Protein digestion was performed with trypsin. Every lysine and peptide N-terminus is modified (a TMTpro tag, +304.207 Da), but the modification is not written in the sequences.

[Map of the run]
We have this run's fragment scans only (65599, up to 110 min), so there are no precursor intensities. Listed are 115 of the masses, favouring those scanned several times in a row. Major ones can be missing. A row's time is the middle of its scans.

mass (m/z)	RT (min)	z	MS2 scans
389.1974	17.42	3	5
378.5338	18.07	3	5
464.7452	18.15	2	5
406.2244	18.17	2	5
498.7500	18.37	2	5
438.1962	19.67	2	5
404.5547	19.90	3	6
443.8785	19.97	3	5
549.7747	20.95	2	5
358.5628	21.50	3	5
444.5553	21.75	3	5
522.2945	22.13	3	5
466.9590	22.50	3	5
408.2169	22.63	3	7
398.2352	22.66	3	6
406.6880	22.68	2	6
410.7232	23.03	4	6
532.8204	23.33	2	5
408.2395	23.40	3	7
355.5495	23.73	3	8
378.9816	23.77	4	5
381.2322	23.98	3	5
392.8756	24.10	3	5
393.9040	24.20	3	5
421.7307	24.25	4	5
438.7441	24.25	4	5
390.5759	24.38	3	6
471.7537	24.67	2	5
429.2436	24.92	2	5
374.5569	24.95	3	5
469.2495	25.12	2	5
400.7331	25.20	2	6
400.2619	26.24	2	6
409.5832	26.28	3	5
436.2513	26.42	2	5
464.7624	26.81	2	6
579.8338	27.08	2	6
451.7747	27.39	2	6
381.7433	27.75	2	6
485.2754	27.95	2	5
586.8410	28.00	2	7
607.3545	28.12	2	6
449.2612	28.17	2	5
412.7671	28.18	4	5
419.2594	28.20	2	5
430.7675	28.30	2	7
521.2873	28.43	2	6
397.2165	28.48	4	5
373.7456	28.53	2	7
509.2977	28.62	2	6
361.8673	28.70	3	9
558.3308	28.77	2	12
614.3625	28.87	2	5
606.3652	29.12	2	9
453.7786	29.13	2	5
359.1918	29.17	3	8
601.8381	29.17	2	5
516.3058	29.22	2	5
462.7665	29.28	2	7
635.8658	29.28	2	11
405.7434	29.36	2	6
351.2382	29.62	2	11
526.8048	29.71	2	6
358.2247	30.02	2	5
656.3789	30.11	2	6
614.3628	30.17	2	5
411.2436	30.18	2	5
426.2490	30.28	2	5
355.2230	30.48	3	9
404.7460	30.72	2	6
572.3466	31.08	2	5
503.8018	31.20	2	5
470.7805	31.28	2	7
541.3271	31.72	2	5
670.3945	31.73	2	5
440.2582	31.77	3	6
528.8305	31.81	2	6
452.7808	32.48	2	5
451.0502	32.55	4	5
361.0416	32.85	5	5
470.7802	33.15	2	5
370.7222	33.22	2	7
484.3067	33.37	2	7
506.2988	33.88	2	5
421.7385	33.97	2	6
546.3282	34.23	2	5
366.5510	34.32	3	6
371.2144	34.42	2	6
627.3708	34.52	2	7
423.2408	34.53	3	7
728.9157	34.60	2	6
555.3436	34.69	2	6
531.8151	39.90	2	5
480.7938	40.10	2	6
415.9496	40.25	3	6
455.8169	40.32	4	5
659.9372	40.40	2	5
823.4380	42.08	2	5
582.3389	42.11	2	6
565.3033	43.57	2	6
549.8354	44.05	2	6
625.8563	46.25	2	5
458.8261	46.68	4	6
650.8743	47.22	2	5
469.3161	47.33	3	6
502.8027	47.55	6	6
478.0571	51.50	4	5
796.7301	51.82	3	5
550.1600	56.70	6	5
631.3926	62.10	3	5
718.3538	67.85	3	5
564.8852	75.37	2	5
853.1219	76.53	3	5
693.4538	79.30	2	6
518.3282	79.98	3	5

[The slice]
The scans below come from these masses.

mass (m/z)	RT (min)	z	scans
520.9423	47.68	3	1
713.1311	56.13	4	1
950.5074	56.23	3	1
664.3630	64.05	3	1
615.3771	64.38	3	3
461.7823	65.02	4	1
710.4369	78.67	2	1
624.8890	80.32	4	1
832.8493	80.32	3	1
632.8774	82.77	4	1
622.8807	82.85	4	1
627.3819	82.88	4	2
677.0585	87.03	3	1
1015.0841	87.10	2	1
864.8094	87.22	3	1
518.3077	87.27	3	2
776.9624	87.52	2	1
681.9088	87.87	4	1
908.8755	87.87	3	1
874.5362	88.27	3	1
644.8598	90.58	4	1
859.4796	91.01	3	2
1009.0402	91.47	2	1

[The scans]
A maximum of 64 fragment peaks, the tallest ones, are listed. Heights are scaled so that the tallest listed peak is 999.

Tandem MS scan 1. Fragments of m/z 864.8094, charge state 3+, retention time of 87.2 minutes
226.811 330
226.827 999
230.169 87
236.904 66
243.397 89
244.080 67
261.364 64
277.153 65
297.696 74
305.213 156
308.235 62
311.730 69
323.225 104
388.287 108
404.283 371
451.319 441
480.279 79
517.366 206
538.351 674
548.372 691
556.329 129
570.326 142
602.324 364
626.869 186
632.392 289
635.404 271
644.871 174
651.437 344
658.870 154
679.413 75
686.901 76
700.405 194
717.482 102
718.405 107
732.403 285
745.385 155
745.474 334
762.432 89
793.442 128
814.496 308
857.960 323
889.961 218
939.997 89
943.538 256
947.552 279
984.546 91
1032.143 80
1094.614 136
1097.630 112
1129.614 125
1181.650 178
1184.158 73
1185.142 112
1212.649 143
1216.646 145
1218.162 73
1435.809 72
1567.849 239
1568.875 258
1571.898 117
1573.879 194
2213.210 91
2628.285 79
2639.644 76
Ions assigned: y1 (451.319); y2 (538.351); y3 (651.437); y4 (814.496); y5 (943.538); y6 (1129.614); b7++ (480.279); b9++ (602.324); b10++ (658.870); b11++ (732.403); b13++ (889.961); tag ion (305.213)
Proposed peptide: RPGTGVSPM[Oxidation]LFWEYLSK
P(correct): 99%

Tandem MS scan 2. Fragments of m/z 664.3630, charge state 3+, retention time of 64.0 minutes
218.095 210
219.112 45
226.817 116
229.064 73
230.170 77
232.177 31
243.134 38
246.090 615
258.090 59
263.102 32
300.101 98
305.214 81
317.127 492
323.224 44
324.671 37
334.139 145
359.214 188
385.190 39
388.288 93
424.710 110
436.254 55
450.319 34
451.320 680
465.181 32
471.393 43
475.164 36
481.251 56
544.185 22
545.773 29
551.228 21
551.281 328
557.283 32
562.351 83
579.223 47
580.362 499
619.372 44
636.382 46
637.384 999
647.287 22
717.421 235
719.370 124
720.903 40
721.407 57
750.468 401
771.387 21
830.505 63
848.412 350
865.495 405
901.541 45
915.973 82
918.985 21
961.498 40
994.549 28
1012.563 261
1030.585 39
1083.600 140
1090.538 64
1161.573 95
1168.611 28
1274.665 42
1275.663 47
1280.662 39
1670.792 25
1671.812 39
Ions assigned: y1 (451.320); y2 (580.362); y3 (717.421); y3++ (359.214); y4 (830.505); y5 (901.541); y6 (1030.585); y10++ (720.903); b1 (436.254); b2 (551.281); b4 (719.370); b5 (848.412); b6 (961.498); b7 (1090.538); b8 (1161.573); b9 (1274.665); y2-H2O (562.351); tag ion (305.214); y10++ M+1 (721.407); b9 M+1 (1275.663)
Proposed peptide: MDPAEIEALHEK
P(correct): 99%

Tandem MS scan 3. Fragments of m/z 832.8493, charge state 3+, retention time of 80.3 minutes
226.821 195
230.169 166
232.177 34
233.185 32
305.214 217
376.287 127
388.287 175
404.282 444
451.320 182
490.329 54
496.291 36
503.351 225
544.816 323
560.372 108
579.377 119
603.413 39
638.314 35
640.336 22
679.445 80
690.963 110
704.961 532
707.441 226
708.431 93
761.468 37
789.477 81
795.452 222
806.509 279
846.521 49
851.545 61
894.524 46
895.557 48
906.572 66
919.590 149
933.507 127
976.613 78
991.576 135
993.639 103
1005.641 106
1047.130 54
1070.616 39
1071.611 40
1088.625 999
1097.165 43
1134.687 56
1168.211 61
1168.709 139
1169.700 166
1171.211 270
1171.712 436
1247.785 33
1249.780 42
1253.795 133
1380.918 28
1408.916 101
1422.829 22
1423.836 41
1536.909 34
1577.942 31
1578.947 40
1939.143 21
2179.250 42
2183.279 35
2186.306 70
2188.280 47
Ions assigned: y1 (451.320); y2 (579.377); y4 (795.452); y5 (894.524); y6 (991.576); y6++ (496.291); y7 (1088.625); y7++ (544.816); y9 (1577.942); y9++ (789.477); y11++ (895.557); y14++ (1047.130); b1 (404.282); b2 (503.351); b3 (560.372); b4 (707.441); b5 (806.509); b6 (919.590); b7 (976.613); b8 (1408.916); b8++ (704.961); b11++ (851.545); y7-H2O (1070.616); a1 (376.287); a4 (679.445); a8 (1380.918); internal GK (490.329); internal LGK (603.413); internal PPVSEQ (638.314); tag ion (305.214); y7-H2O M+1 (1071.611); y9 M+1 (1578.947)
Proposed peptide: VVGFVLGKPPVSEQK
P(correct): 99%

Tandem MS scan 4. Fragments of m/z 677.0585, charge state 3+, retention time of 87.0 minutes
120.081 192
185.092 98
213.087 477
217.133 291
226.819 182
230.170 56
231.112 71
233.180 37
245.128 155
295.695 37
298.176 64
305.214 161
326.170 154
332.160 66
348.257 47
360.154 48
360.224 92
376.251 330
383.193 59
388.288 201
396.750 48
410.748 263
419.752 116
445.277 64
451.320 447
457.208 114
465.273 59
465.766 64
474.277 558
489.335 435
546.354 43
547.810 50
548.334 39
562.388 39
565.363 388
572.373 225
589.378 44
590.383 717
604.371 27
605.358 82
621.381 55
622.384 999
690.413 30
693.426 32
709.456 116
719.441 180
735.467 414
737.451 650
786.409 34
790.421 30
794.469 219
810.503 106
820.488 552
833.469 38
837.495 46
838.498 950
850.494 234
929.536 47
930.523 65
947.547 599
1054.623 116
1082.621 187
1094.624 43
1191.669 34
Ions assigned: y1 (451.320); y2 (565.363); y3 (622.384); y4 (735.467); y5 (850.494); y6 (947.547); y6++ (474.277); y7 (1094.624); y7++ (547.810); y8 (1191.669); b1 (376.251); b2 (489.335); b3 (590.383); b4 (737.451); b5 (838.498); b7 (1082.621); y2-NH3 (548.334); y3-H2O (604.371); y3-NH3 (605.358); y5-NH3 (833.469); y6-H2O (929.536); y6-NH3 (930.523); y6-H2O++ (465.273); y6-NH3++ (465.766); b3-H2O (572.373); b4-H2O (719.441); b5-H2O (820.488); a1 (348.257); a3 (562.388); a4 (709.456); a5 (810.503); a7 (1054.623); internal PD-CO (185.092); internal PD (213.087); internal PF-CO (217.133); internal PF (245.128); internal PDL (326.170); internal FPD (360.154); internal PDLG (383.193); internal PFPD (457.208); imm. F (120.081); tag ion (305.214)
Proposed peptide: ALTFTPFPDLGNK
P(correct): 99%

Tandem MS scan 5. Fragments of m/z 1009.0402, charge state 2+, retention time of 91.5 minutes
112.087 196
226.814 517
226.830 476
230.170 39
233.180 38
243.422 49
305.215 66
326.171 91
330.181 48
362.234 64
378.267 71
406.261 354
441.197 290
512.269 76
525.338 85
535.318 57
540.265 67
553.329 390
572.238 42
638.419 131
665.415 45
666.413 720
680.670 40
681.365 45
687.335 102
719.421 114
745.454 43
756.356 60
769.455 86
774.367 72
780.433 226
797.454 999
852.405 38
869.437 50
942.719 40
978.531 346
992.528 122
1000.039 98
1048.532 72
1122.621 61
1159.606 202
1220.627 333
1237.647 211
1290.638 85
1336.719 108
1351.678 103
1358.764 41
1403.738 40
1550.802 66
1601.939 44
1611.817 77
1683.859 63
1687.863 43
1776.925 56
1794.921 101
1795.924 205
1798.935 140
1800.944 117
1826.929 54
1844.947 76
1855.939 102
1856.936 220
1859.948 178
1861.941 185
Ions assigned: none made
Proposed peptide: not identified

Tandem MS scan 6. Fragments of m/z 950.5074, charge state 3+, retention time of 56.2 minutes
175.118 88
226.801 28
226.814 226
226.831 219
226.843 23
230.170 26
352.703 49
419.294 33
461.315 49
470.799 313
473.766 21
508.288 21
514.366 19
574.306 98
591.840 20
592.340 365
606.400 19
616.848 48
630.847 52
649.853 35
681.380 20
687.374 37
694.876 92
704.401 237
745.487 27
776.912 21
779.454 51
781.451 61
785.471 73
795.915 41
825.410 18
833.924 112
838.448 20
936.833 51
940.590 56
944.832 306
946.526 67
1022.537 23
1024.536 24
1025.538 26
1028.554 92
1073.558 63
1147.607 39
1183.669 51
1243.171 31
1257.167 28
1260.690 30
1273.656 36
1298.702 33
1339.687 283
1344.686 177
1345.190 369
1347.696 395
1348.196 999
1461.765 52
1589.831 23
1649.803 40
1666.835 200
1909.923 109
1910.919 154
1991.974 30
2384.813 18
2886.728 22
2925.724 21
Ions assigned: y1 (175.118); y4 (508.288); y5 (940.590); y5++ (470.799); y8 (1183.669); y8++ (592.340); y9 (1298.702); y9++ (649.853); y10 (1461.765); y11 (1589.831); y16++ (1073.558); b1 (461.315); b3 (704.401); b3++ (352.703); b5 (946.526); b5++ (473.766); b7 (1147.607); b7++ (574.306); b8 (1260.690); b8++ (630.847); b9++ (694.876); b11 (1666.835); b11++ (833.924); b14 (1909.923); b3-NH3 (687.374); b11-NH3 (1649.803); b11-NH3++ (825.410); prec-NH3+++ (944.832); b14 M+1 (1910.919)
Proposed peptide: RQDIESNLQYDAGDKGIYR
P(correct): 99%

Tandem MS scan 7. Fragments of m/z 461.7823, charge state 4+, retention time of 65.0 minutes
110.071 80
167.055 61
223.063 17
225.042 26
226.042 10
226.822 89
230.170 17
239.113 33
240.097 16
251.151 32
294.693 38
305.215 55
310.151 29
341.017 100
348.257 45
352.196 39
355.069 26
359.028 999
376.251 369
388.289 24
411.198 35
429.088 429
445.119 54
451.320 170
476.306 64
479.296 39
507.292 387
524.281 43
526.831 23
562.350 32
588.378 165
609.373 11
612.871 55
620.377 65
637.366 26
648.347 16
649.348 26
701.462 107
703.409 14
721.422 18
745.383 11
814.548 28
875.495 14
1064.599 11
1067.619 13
Ions assigned: y1 (451.320); y2 (588.378); y2++ (294.693); y3 (701.462); y4 (814.548); y5++ (476.306); y6++ (526.831); y7++ (562.350); y8++ (612.871); b1 (376.251); b2 (507.292); b3 (620.377); b4 (721.422); b4-H2O (703.409); b6-H2O (875.495); a1 (348.257); a2 (479.296); internal TH (239.113); internal HL (251.151); internal ATH (310.151); internal THL (352.196); internal TATH (411.198); imm. H (110.071); tag ion (305.215)
Proposed peptide: AMITATHLLHK
P(correct): 99%

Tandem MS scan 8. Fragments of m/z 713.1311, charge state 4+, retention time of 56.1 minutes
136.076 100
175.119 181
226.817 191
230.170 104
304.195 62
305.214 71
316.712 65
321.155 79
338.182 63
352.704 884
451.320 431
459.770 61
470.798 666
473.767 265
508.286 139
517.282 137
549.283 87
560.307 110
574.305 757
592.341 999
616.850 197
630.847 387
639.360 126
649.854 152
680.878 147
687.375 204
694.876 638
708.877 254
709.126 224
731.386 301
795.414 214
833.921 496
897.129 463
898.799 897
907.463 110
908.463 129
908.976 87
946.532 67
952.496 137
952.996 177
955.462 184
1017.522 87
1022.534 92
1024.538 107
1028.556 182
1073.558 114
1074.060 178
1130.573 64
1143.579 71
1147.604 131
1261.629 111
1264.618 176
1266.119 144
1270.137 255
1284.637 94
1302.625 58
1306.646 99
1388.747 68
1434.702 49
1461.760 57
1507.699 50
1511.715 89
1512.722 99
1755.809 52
The same neutral mass as scan 6, at another charge and at about the same time. The peaks in common include that scan's b11++, y1, y4, y5++, y8++, y9++, y10 and y16++.
Ions assigned: y1 (175.119); y2 (338.182); y4 (508.286); y5++ (470.798); y8++ (592.341); y9++ (649.854); y10 (1461.760); y10++ (731.386); y11++ (795.414); y13++ (908.976); y14++ (952.496); y16++ (1073.558); b3++ (352.704); b5 (946.532); b5++ (473.767); b6++ (517.282); b7 (1147.604); b7++ (574.305); b8++ (630.847); b9 (1388.747); b9++ (694.876); b11++ (833.921); b14++ (955.462); y2-NH3 (321.155); b3-NH3 (687.375); b7-NH3 (1130.573); prec-NH3++++ (708.877); imm. Y (136.076); tag ion (305.214); prec-NH3++++ M+1 (709.126); y14++ M+1 (952.996); y16++ M+1 (1074.060)
Proposed peptide: RQDIESNLQYDAGDKGIYR
P(correct): 99%

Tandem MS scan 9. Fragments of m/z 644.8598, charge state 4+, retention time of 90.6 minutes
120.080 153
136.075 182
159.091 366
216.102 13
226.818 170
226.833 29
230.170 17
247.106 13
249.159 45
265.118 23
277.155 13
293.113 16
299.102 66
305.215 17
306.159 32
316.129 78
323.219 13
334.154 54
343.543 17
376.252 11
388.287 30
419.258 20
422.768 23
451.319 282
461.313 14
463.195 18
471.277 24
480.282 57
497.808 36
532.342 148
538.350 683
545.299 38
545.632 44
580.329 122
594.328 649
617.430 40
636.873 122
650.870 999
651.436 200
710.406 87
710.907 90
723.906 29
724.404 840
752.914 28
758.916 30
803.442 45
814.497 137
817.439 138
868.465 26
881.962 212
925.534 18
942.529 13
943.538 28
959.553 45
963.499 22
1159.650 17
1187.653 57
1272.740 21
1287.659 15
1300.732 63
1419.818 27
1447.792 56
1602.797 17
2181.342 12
Compared with scan 1, this peptide measures about 16.00 Da lighter. The peaks in common include scan 1's b7++, y1, y2, y3, y4 and y5. Shifted by that mass, divided by the ion's charge: that scan's b9++ to 594.328, b10++ to 650.870, b11++ to 724.404, b13++ to 881.962.
Ions assigned: y1 (451.319); y2 (538.350); y3 (651.436); y4 (814.497); y5 (943.538); b1 (461.313); b7 (959.553); b7++ (480.282); b9 (1187.653); b9++ (594.328); b10 (1300.732); b10++ (650.870); b11 (1447.792); b11++ (724.404); b12++ (817.439); b13++ (881.962); b14++ (963.499); y5-H2O (925.534); b7-NH3 (942.529); b7-H2O++ (471.277); a9 (1159.650); a10 (1272.740); internal YL-CO (249.159); internal EY-CO (265.118); internal YL (277.155); internal EY (293.113); internal FW-CO (306.159); internal WE (316.129); internal FW (334.154); internal FWE (463.195); imm. F (120.080); imm. Y (136.075); imm. W (159.091); tag ion (305.215)
Proposed peptide: RPGTGVSPMLFWEYLSK
P(correct): 99%

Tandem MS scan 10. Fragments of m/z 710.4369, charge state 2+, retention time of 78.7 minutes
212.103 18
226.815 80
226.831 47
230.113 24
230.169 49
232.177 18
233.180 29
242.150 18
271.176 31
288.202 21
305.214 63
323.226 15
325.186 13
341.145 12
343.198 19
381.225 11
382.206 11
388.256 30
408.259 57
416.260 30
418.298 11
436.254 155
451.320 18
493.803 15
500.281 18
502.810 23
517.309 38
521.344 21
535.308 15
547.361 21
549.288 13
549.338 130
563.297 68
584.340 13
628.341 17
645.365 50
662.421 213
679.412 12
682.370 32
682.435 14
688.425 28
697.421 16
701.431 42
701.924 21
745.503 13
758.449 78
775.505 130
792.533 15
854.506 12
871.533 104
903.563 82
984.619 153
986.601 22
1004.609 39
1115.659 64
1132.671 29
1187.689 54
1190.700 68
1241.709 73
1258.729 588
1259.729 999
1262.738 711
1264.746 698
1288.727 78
Ions assigned: y2 (288.202); y3 (416.260); y4 (517.309); y5 (645.365); y6 (758.449); y7 (871.533); y8 (984.619); b1 (436.254); b2 (549.338); b3 (662.421); b4 (775.505); b5 (903.563); b6 (1004.609); b7 (1132.671); y2-NH3 (271.176); y4-NH3 (500.281); y5-NH3 (628.341); y7-NH3 (854.506); b6-H2O (986.601); a1 (408.259); a2 (521.344); prec-H2O++ (701.431); prec-NH3++ (701.924); internal LQT-H2O (325.186); internal LQT (343.198); tag ion (305.214)
Proposed peptide: MILLQTQLR
P(correct): 99%

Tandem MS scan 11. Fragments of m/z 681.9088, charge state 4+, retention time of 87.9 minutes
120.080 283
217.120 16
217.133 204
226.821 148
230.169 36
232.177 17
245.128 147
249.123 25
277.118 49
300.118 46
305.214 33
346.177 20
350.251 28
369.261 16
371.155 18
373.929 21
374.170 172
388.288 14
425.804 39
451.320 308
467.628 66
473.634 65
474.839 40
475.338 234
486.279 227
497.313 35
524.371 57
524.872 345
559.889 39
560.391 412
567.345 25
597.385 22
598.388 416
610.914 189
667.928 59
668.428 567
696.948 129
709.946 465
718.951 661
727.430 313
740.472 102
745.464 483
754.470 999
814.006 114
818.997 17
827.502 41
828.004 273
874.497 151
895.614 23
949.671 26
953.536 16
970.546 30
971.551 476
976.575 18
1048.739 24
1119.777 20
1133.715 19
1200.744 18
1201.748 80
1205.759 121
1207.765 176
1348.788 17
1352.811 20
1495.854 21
Ions assigned: y1 (451.320); y2 (598.388); y3 (727.430); y4 (874.497); y5 (971.551); y5++ (486.279); b1++ (369.261); b2++ (425.804); b3 (949.671); b3++ (475.338); b4 (1048.739); b4++ (524.872); b5 (1119.777); b5++ (560.391); b6++ (610.914); b7++ (668.428); b8++ (718.951); b9++ (754.470); b10++ (828.004); y5-H2O (953.536); b8-H2O++ (709.946); b9-H2O++ (745.464); b10-H2O++ (818.997); internal PF-CO (217.133); internal PF (245.128); internal FE-CO (249.123); internal FE (277.118); internal PFE (374.170); imm. F (120.080); tag ion (305.214)
Proposed peptide: KLVVATDTAFVPFEFK
P(correct): 99%

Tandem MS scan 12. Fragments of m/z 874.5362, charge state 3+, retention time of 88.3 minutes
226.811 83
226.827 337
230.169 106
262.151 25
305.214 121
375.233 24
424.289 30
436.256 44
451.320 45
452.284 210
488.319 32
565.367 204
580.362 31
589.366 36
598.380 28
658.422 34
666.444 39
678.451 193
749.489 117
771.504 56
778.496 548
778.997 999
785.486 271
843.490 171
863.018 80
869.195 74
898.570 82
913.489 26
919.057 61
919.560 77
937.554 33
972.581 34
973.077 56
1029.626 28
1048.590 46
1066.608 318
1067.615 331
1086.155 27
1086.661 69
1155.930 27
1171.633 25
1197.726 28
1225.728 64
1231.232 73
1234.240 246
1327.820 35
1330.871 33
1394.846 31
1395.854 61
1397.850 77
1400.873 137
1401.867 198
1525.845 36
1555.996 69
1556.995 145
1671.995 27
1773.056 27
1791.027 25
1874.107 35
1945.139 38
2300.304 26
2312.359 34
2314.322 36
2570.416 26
Ions assigned: y2 (262.151); y3 (375.233); y4 (488.319); y5 (589.366); y7 (785.486); y8 (898.570); y9 (1330.871); y11 (1555.996); y11++ (778.496); y15++ (972.581); b1 (452.284); b2 (565.367); b3 (678.451); b4 (749.489); b7 (1066.608); b11++ (919.057); b7-H2O (1048.590); a1 (424.289); internal PQK (658.422); internal PQKL (771.504); tag ion (305.214); y11++ M+1 (778.997); b11++ M+1 (919.560); y15++ M+1 (973.077); b7 M+1 (1067.615)
Proposed peptide: FLLATTDPQKLPVTILSR
P(correct): 99%

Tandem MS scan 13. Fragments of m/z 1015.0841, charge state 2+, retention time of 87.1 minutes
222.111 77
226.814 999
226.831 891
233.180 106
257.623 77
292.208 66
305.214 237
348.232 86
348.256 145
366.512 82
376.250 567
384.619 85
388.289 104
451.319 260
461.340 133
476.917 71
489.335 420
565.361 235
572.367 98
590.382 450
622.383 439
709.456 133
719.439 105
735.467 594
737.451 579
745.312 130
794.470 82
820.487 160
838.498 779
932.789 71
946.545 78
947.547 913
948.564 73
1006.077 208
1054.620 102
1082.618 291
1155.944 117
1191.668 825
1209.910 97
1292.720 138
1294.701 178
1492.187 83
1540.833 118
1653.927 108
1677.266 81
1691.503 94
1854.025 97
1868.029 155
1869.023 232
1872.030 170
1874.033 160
Same neutral mass as scan 4, at another charge and at about the same time. The peaks in common include scan 4's b5, b7, y1, y2, y3, y4, y6 and y8.
Ions assigned: y1 (451.319); y2 (565.361); y3 (622.383); y4 (735.467); y6 (947.547); y8 (1191.668); y9 (1292.720); y11 (1540.833); y12 (1653.927); b1 (376.250); b2 (489.335); b3 (590.382); b4 (737.451); b5 (838.498); b7 (1082.618); b9 (1294.701); b3-H2O (572.367); b4-H2O (719.439); b5-H2O (820.487); a1 (348.256); a2 (461.340); a4 (709.456); a7 (1054.620); prec-H2O++ (1006.077); tag ion (305.214)
Proposed peptide: ALTFTPFPDLGNK
P(correct): 99%

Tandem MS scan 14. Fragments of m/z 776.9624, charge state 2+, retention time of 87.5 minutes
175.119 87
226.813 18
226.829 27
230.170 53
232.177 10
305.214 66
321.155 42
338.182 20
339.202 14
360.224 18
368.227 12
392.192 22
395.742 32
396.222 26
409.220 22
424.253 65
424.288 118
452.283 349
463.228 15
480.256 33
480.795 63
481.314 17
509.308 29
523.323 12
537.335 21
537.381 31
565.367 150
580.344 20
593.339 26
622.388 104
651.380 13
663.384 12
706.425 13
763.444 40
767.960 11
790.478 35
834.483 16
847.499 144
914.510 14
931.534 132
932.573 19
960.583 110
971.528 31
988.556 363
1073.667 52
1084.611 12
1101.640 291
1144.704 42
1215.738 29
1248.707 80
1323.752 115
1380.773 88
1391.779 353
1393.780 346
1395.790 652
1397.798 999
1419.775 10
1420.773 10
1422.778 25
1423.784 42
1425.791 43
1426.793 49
Ions assigned: y1 (175.119); y2 (338.182); y3 (409.220); y4 (480.256); y5 (593.339); y6 (706.425); y7 (763.444); y8 (834.483); y9 (931.534); y10 (988.556); y11 (1101.640); b1 (452.283); b2 (565.367); b3 (622.388); b5 (790.478); b6 (847.499); b7 (960.583); b8 (1073.667); b9 (1144.704); b10 (1215.738); y2-NH3 (321.155); y3-NH3 (392.192); y4-NH3 (463.228); y9-NH3 (914.510); y10-NH3 (971.528); y11-NH3 (1084.611); a1 (424.288); prec-H2O++ (767.960); internal IGPA (339.202); internal PAGLLA (523.323); tag ion (305.214)
Proposed peptide: FIGPAGLLAAYR
P(correct): 99%

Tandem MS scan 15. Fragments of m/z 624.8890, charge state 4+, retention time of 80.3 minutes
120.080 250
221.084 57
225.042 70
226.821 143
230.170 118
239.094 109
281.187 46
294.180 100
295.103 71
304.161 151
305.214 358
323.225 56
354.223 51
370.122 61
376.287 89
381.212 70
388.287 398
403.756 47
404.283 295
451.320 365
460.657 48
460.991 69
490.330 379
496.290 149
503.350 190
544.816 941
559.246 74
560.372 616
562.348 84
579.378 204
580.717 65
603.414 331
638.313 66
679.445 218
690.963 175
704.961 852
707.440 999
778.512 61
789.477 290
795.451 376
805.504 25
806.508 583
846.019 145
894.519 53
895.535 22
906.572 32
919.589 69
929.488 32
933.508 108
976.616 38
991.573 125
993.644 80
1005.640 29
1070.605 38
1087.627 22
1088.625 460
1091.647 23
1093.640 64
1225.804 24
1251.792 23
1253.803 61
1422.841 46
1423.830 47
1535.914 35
Same neutral mass as scan 3, in a different charge state and at about the same time. Recurring here: that scan's y2, y4, y5, y6, y6++, y7, y7++ and y9++.
Ions assigned: y1 (451.320); y2 (579.378); y4 (795.451); y5 (894.519); y6 (991.573); y6++ (496.290); y7 (1088.625); y7++ (544.816); y9++ (789.477); y10++ (846.019); b1 (404.283); b2 (503.350); b3 (560.372); b4 (707.440); b5 (806.508); b6 (919.589); b7 (976.616); b8++ (704.961); y2-NH3 (562.348); y7-H2O (1070.605); a1 (376.287); a4 (679.445); a5 (778.512); internal PPV (294.180); internal PPVS (381.212); internal GK (490.330); internal LGK (603.414); internal PPVSEQ (638.313); imm. F (120.080); tag ion (305.214)
Proposed peptide: VVGFVLGKPPVSEQK
P(correct): 99%

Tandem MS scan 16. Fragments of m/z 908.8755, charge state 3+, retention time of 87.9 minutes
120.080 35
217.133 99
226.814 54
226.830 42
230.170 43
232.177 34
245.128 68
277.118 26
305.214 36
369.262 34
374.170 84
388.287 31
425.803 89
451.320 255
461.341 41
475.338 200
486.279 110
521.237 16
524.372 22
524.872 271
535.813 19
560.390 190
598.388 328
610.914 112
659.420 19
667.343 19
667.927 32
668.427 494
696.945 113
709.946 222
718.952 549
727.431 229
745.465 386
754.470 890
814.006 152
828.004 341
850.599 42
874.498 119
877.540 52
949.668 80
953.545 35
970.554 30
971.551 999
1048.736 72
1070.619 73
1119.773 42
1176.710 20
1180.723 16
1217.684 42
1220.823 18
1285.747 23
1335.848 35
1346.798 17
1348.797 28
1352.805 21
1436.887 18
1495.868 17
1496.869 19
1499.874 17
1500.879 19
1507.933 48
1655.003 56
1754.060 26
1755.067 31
The same neutral mass as scan 11, at another charge and at about the same time. Shared peaks include that scan's b9++, b10++, y1, y2, y3, y4, y5 and y5++.
Ions assigned: y1 (451.320); y2 (598.388); y3 (727.431); y4 (874.498); y5 (971.551); y5++ (486.279); y6 (1070.619); y6++ (535.813); y7 (1217.684); b1++ (369.262); b2 (850.599); b2++ (425.803); b3 (949.668); b3++ (475.338); b4 (1048.736); b4++ (524.872); b5 (1119.773); b5++ (560.390); b6 (1220.823); b6++ (610.914); b7 (1335.848); b7++ (668.427); b8 (1436.887); b8++ (718.952); b9 (1507.933); b9++ (754.470); b10 (1655.003); b10++ (828.004); b11 (1754.060); b11++ (877.540); y5-H2O (953.545); b7-H2O++ (659.420); b8-H2O++ (709.946); b9-H2O++ (745.465); internal PF-CO (217.133); internal PF (245.128); internal FE (277.118); internal PFE (374.170); internal PFEF (521.237); imm. F (120.080); tag ion (305.214); b11 M+1 (1755.067)
Proposed peptide: KLVVATDTAFVPFEFK
P(correct): 99%

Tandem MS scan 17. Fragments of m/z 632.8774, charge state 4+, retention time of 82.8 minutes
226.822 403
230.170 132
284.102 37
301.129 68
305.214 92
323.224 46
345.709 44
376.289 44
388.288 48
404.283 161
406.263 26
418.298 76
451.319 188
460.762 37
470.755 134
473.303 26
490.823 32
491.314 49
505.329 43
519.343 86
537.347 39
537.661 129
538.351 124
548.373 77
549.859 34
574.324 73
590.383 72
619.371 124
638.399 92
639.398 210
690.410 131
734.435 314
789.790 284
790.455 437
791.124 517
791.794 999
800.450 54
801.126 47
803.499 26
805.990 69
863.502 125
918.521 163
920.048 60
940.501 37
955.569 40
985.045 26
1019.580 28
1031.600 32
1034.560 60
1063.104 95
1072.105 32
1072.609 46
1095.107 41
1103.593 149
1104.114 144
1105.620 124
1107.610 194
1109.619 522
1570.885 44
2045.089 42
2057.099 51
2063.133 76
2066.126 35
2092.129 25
Ions assigned: none made
Proposed peptide: no reliable match

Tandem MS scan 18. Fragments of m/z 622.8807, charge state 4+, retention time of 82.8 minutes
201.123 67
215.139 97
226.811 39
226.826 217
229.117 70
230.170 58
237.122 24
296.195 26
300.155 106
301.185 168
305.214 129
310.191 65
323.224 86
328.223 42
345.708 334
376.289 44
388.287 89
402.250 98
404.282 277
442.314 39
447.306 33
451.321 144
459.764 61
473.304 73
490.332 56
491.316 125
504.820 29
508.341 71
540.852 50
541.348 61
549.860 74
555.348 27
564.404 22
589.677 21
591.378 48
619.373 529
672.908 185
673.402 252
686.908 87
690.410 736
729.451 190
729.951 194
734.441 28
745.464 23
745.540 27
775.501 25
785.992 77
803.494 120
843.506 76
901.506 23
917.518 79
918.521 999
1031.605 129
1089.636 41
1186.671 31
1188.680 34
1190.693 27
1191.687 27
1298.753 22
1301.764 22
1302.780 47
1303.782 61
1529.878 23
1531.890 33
Ions assigned: y1 (451.321); y2++ (442.314); y4++ (549.860); y6++ (672.908); y7++ (729.451); y8++ (785.992); y9++ (843.506); b1 (404.282); b2 (491.316); b3 (619.373); b4 (690.410); b5 (803.494); b6 (918.521); b7 (1031.605); y4-H2O++ (540.852); y4-NH3++ (541.348); b2-H2O (473.304); a1 (376.289); a3 (591.378); a5 (775.501); internal LD-CO (201.123); internal LD (229.117); internal ALD (300.155); tag ion (305.214); y7++ M+1 (729.951)
Proposed peptide: VSQALDILT[Dehydrated]YTNKK
P(correct): 45%
Close rivals: VSQALDILTYT[Dehydrated]NKK, probability 35%
The peaks do not settle the modification site.

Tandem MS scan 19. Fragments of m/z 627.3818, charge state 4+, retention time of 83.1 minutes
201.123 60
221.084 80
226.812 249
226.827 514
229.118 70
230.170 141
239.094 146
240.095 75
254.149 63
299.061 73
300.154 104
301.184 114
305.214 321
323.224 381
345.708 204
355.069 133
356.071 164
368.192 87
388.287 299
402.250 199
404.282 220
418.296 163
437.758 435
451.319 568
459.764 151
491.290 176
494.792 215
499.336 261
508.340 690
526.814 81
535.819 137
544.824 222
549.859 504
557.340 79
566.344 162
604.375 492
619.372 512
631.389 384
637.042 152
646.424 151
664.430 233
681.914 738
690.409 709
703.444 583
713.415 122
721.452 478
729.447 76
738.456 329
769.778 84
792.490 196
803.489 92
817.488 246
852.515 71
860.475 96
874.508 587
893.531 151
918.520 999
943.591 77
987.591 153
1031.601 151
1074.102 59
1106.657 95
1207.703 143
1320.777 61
Ions assigned: y1 (451.319); y3++ (499.336); y4++ (549.859); y5++ (631.389); y6++ (681.914); y7++ (738.456); y9++ (852.515); b1 (404.282); b3 (619.372); b4 (690.409); b5 (803.489); b6 (918.520); b7 (1031.601); y7-H2O++ (729.447); internal ALD (300.154); tag ion (305.214)
Proposed peptide: VSQALDILTYTNKK
P(correct): 99%

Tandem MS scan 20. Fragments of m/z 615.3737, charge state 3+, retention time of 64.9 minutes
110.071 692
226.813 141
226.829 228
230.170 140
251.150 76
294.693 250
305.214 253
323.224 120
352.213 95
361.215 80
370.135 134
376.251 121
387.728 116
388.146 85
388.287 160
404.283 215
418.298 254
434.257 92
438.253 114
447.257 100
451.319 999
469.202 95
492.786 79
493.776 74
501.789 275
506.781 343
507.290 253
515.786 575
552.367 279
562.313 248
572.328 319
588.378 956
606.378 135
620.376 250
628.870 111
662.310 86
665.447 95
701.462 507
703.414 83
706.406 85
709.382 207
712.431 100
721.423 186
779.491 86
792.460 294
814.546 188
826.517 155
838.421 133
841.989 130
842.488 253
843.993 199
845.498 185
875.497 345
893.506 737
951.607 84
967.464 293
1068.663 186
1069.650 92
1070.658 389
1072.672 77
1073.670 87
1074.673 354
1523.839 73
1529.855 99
Same neutral mass as scan 7, in a different charge state and at about the same time. Shared peaks include that scan's b2, b3, b4, y1, y2, y2++, y3 and y4.
Ions assigned: y1 (451.319); y2 (588.378); y2++ (294.693); y3 (701.462); y4 (814.546); y5 (951.607); b1 (376.251); b2 (507.290); b3 (620.376); b4 (721.423); b5 (792.460); b6 (893.506); b7++ (515.786); b8++ (572.328); b9++ (628.870); b4-H2O (703.414); b6-H2O (875.497); b7-H2O++ (506.781); internal HL (251.150); imm. H (110.071); tag ion (305.214)
Proposed peptide: AMITATHLLHK
P(correct): 99%

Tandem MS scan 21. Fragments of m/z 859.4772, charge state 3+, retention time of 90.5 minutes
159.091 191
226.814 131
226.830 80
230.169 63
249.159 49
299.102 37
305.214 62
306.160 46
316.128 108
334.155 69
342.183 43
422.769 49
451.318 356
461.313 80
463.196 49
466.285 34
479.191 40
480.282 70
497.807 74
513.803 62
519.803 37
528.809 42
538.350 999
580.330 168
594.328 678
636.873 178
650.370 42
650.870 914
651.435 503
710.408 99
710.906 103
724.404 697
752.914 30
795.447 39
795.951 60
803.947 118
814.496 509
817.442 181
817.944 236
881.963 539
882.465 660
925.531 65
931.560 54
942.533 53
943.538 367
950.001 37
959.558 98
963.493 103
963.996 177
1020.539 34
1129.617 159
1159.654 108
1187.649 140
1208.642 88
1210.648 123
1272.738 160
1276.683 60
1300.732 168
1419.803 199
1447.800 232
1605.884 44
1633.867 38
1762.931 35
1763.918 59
The same neutral mass as scan 9, in a different charge state and at about the same time. Recurring here: that scan's b12++, b13++, b14++, y1, y2, y3, y4 and y5.
Ions assigned: y1 (451.318); y2 (538.350); y3 (651.435); y4 (814.496); y5 (943.538); y6 (1129.617); y7 (1276.683); b1 (461.313); b7 (959.558); b7++ (480.282); b8++ (528.809); b9 (1187.649); b9++ (594.328); b10 (1300.732); b10++ (650.870); b11 (1447.800); b11++ (724.404); b12 (1633.867); b12++ (817.442); b13 (1762.931); b13++ (881.963); b14++ (963.493); y5-H2O (925.531); b7-NH3 (942.533); b8-H2O++ (519.803); a7 (931.560); a9 (1159.654); a10 (1272.738); a11 (1419.803); a12 (1605.884); internal FW-CO (306.160); internal WE (316.128); internal FW (334.155); internal PML (342.183); internal FWE (463.196); internal WEY (479.191); imm. W (159.091); tag ion (305.214); b12++ M+1 (817.944); b13++ M+1 (882.465); b14++ M+1 (963.996)
Proposed peptide: RPGTGVSPMLFWEYLSK
P(correct): 99%

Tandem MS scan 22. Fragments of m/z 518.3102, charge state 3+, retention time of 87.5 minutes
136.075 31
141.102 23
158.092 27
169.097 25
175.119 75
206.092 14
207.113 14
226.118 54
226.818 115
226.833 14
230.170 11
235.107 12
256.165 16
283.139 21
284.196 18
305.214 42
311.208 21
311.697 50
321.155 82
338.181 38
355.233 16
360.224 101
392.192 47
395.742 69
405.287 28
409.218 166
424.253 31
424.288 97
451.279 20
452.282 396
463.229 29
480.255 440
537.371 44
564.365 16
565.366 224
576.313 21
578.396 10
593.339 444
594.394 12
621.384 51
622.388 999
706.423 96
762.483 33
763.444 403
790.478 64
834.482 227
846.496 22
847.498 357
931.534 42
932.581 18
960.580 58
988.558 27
Same neutral mass as scan 14, in a different charge state and at about the same time. Shared peaks include scan 14's y3, y4, y5, y6, y7, y8, y9 and y10.
Ions assigned: y1 (175.119); y2 (338.181); y3 (409.218); y4 (480.255); y5 (593.339); y6 (706.423); y7 (763.444); y8 (834.482); y9 (931.534); y10 (988.558); b1 (452.282); b2 (565.366); b3 (622.388); b5 (790.478); b6 (847.498); b7 (960.580); y1-NH3 (158.092); y2-NH3 (321.155); y3-NH3 (392.192); y4-NH3 (463.229); y5-NH3 (576.313); a1 (424.288); a2 (537.371); a3 (594.394); a5 (762.483); a7 (932.581); internal PA-CO (141.102); internal PA (169.097); internal AY-CO (207.113); internal GPA (226.118); internal AY (235.107); internal LAA (256.165); internal GPAG (283.139); internal GLL (284.196); internal AGLL (355.233); imm. Y (136.075); tag ion (305.214)
Proposed peptide: FIGPAGLLAAYR
P(correct): 99%

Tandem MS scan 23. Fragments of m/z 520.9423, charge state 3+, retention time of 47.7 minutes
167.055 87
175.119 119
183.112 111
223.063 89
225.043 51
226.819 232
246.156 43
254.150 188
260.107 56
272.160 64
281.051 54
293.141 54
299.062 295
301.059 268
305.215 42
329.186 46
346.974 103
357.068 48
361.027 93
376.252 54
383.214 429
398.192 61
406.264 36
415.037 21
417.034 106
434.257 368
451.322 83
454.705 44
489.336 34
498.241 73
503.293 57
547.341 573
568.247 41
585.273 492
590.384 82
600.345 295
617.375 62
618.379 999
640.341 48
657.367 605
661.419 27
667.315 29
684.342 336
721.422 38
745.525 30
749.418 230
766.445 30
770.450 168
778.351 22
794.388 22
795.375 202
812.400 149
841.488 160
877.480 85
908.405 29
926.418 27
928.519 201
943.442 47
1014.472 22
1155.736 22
Ions assigned: y1 (175.119); y2 (246.156); y3 (383.214); y4 (498.241); y5 (585.273); y5++ (293.141); y6 (684.342); y7 (812.400); y8 (943.442); y9 (1014.472); b1 (434.257); b2 (547.341); b3 (618.379); b4 (749.418); b5 (877.480); y5-NH3 (568.247); y6-NH3 (667.315); y7-H2O (794.388); y7-NH3 (795.375); y7-NH3++ (398.192); y8-NH3 (926.418); a1 (406.264); a3 (590.384); a4 (721.422); internal MQ (260.107); tag ion (305.215)
Proposed peptide: ELAMQVSDHAR
P(correct): 99%

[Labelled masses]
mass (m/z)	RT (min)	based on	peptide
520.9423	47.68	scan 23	ELAMQVSDHAR
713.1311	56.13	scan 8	RQDIESNLQYDAGDKGIYR
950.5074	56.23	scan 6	RQDIESNLQYDAGDKGIYR
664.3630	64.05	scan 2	MDPAEIEALHEK
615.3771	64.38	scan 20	AMITATHLLHK
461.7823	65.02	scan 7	AMITATHLLHK
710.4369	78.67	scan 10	MILLQTQLR
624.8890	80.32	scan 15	VVGFVLGKPPVSEQK
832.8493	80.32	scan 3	VVGFVLGKPPVSEQK
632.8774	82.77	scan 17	no label
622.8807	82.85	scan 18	VSQALDILT[Dehydrated]YTNKK (only a guess)
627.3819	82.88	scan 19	VSQALDILTYTNKK
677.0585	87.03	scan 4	ALTFTPFPDLGNK
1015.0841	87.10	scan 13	ALTFTPFPDLGNK
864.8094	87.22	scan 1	RPGTGVSPM[Oxidation]LFWEYLSK
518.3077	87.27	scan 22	FIGPAGLLAAYR
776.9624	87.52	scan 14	FIGPAGLLAAYR
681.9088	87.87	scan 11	KLVVATDTAFVPFEFK
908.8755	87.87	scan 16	KLVVATDTAFVPFEFK
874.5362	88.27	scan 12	FLLATTDPQKLPVTILSR
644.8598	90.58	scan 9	RPGTGVSPMLFWEYLSK
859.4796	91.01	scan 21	RPGTGVSPMLFWEYLSK
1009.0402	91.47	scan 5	no label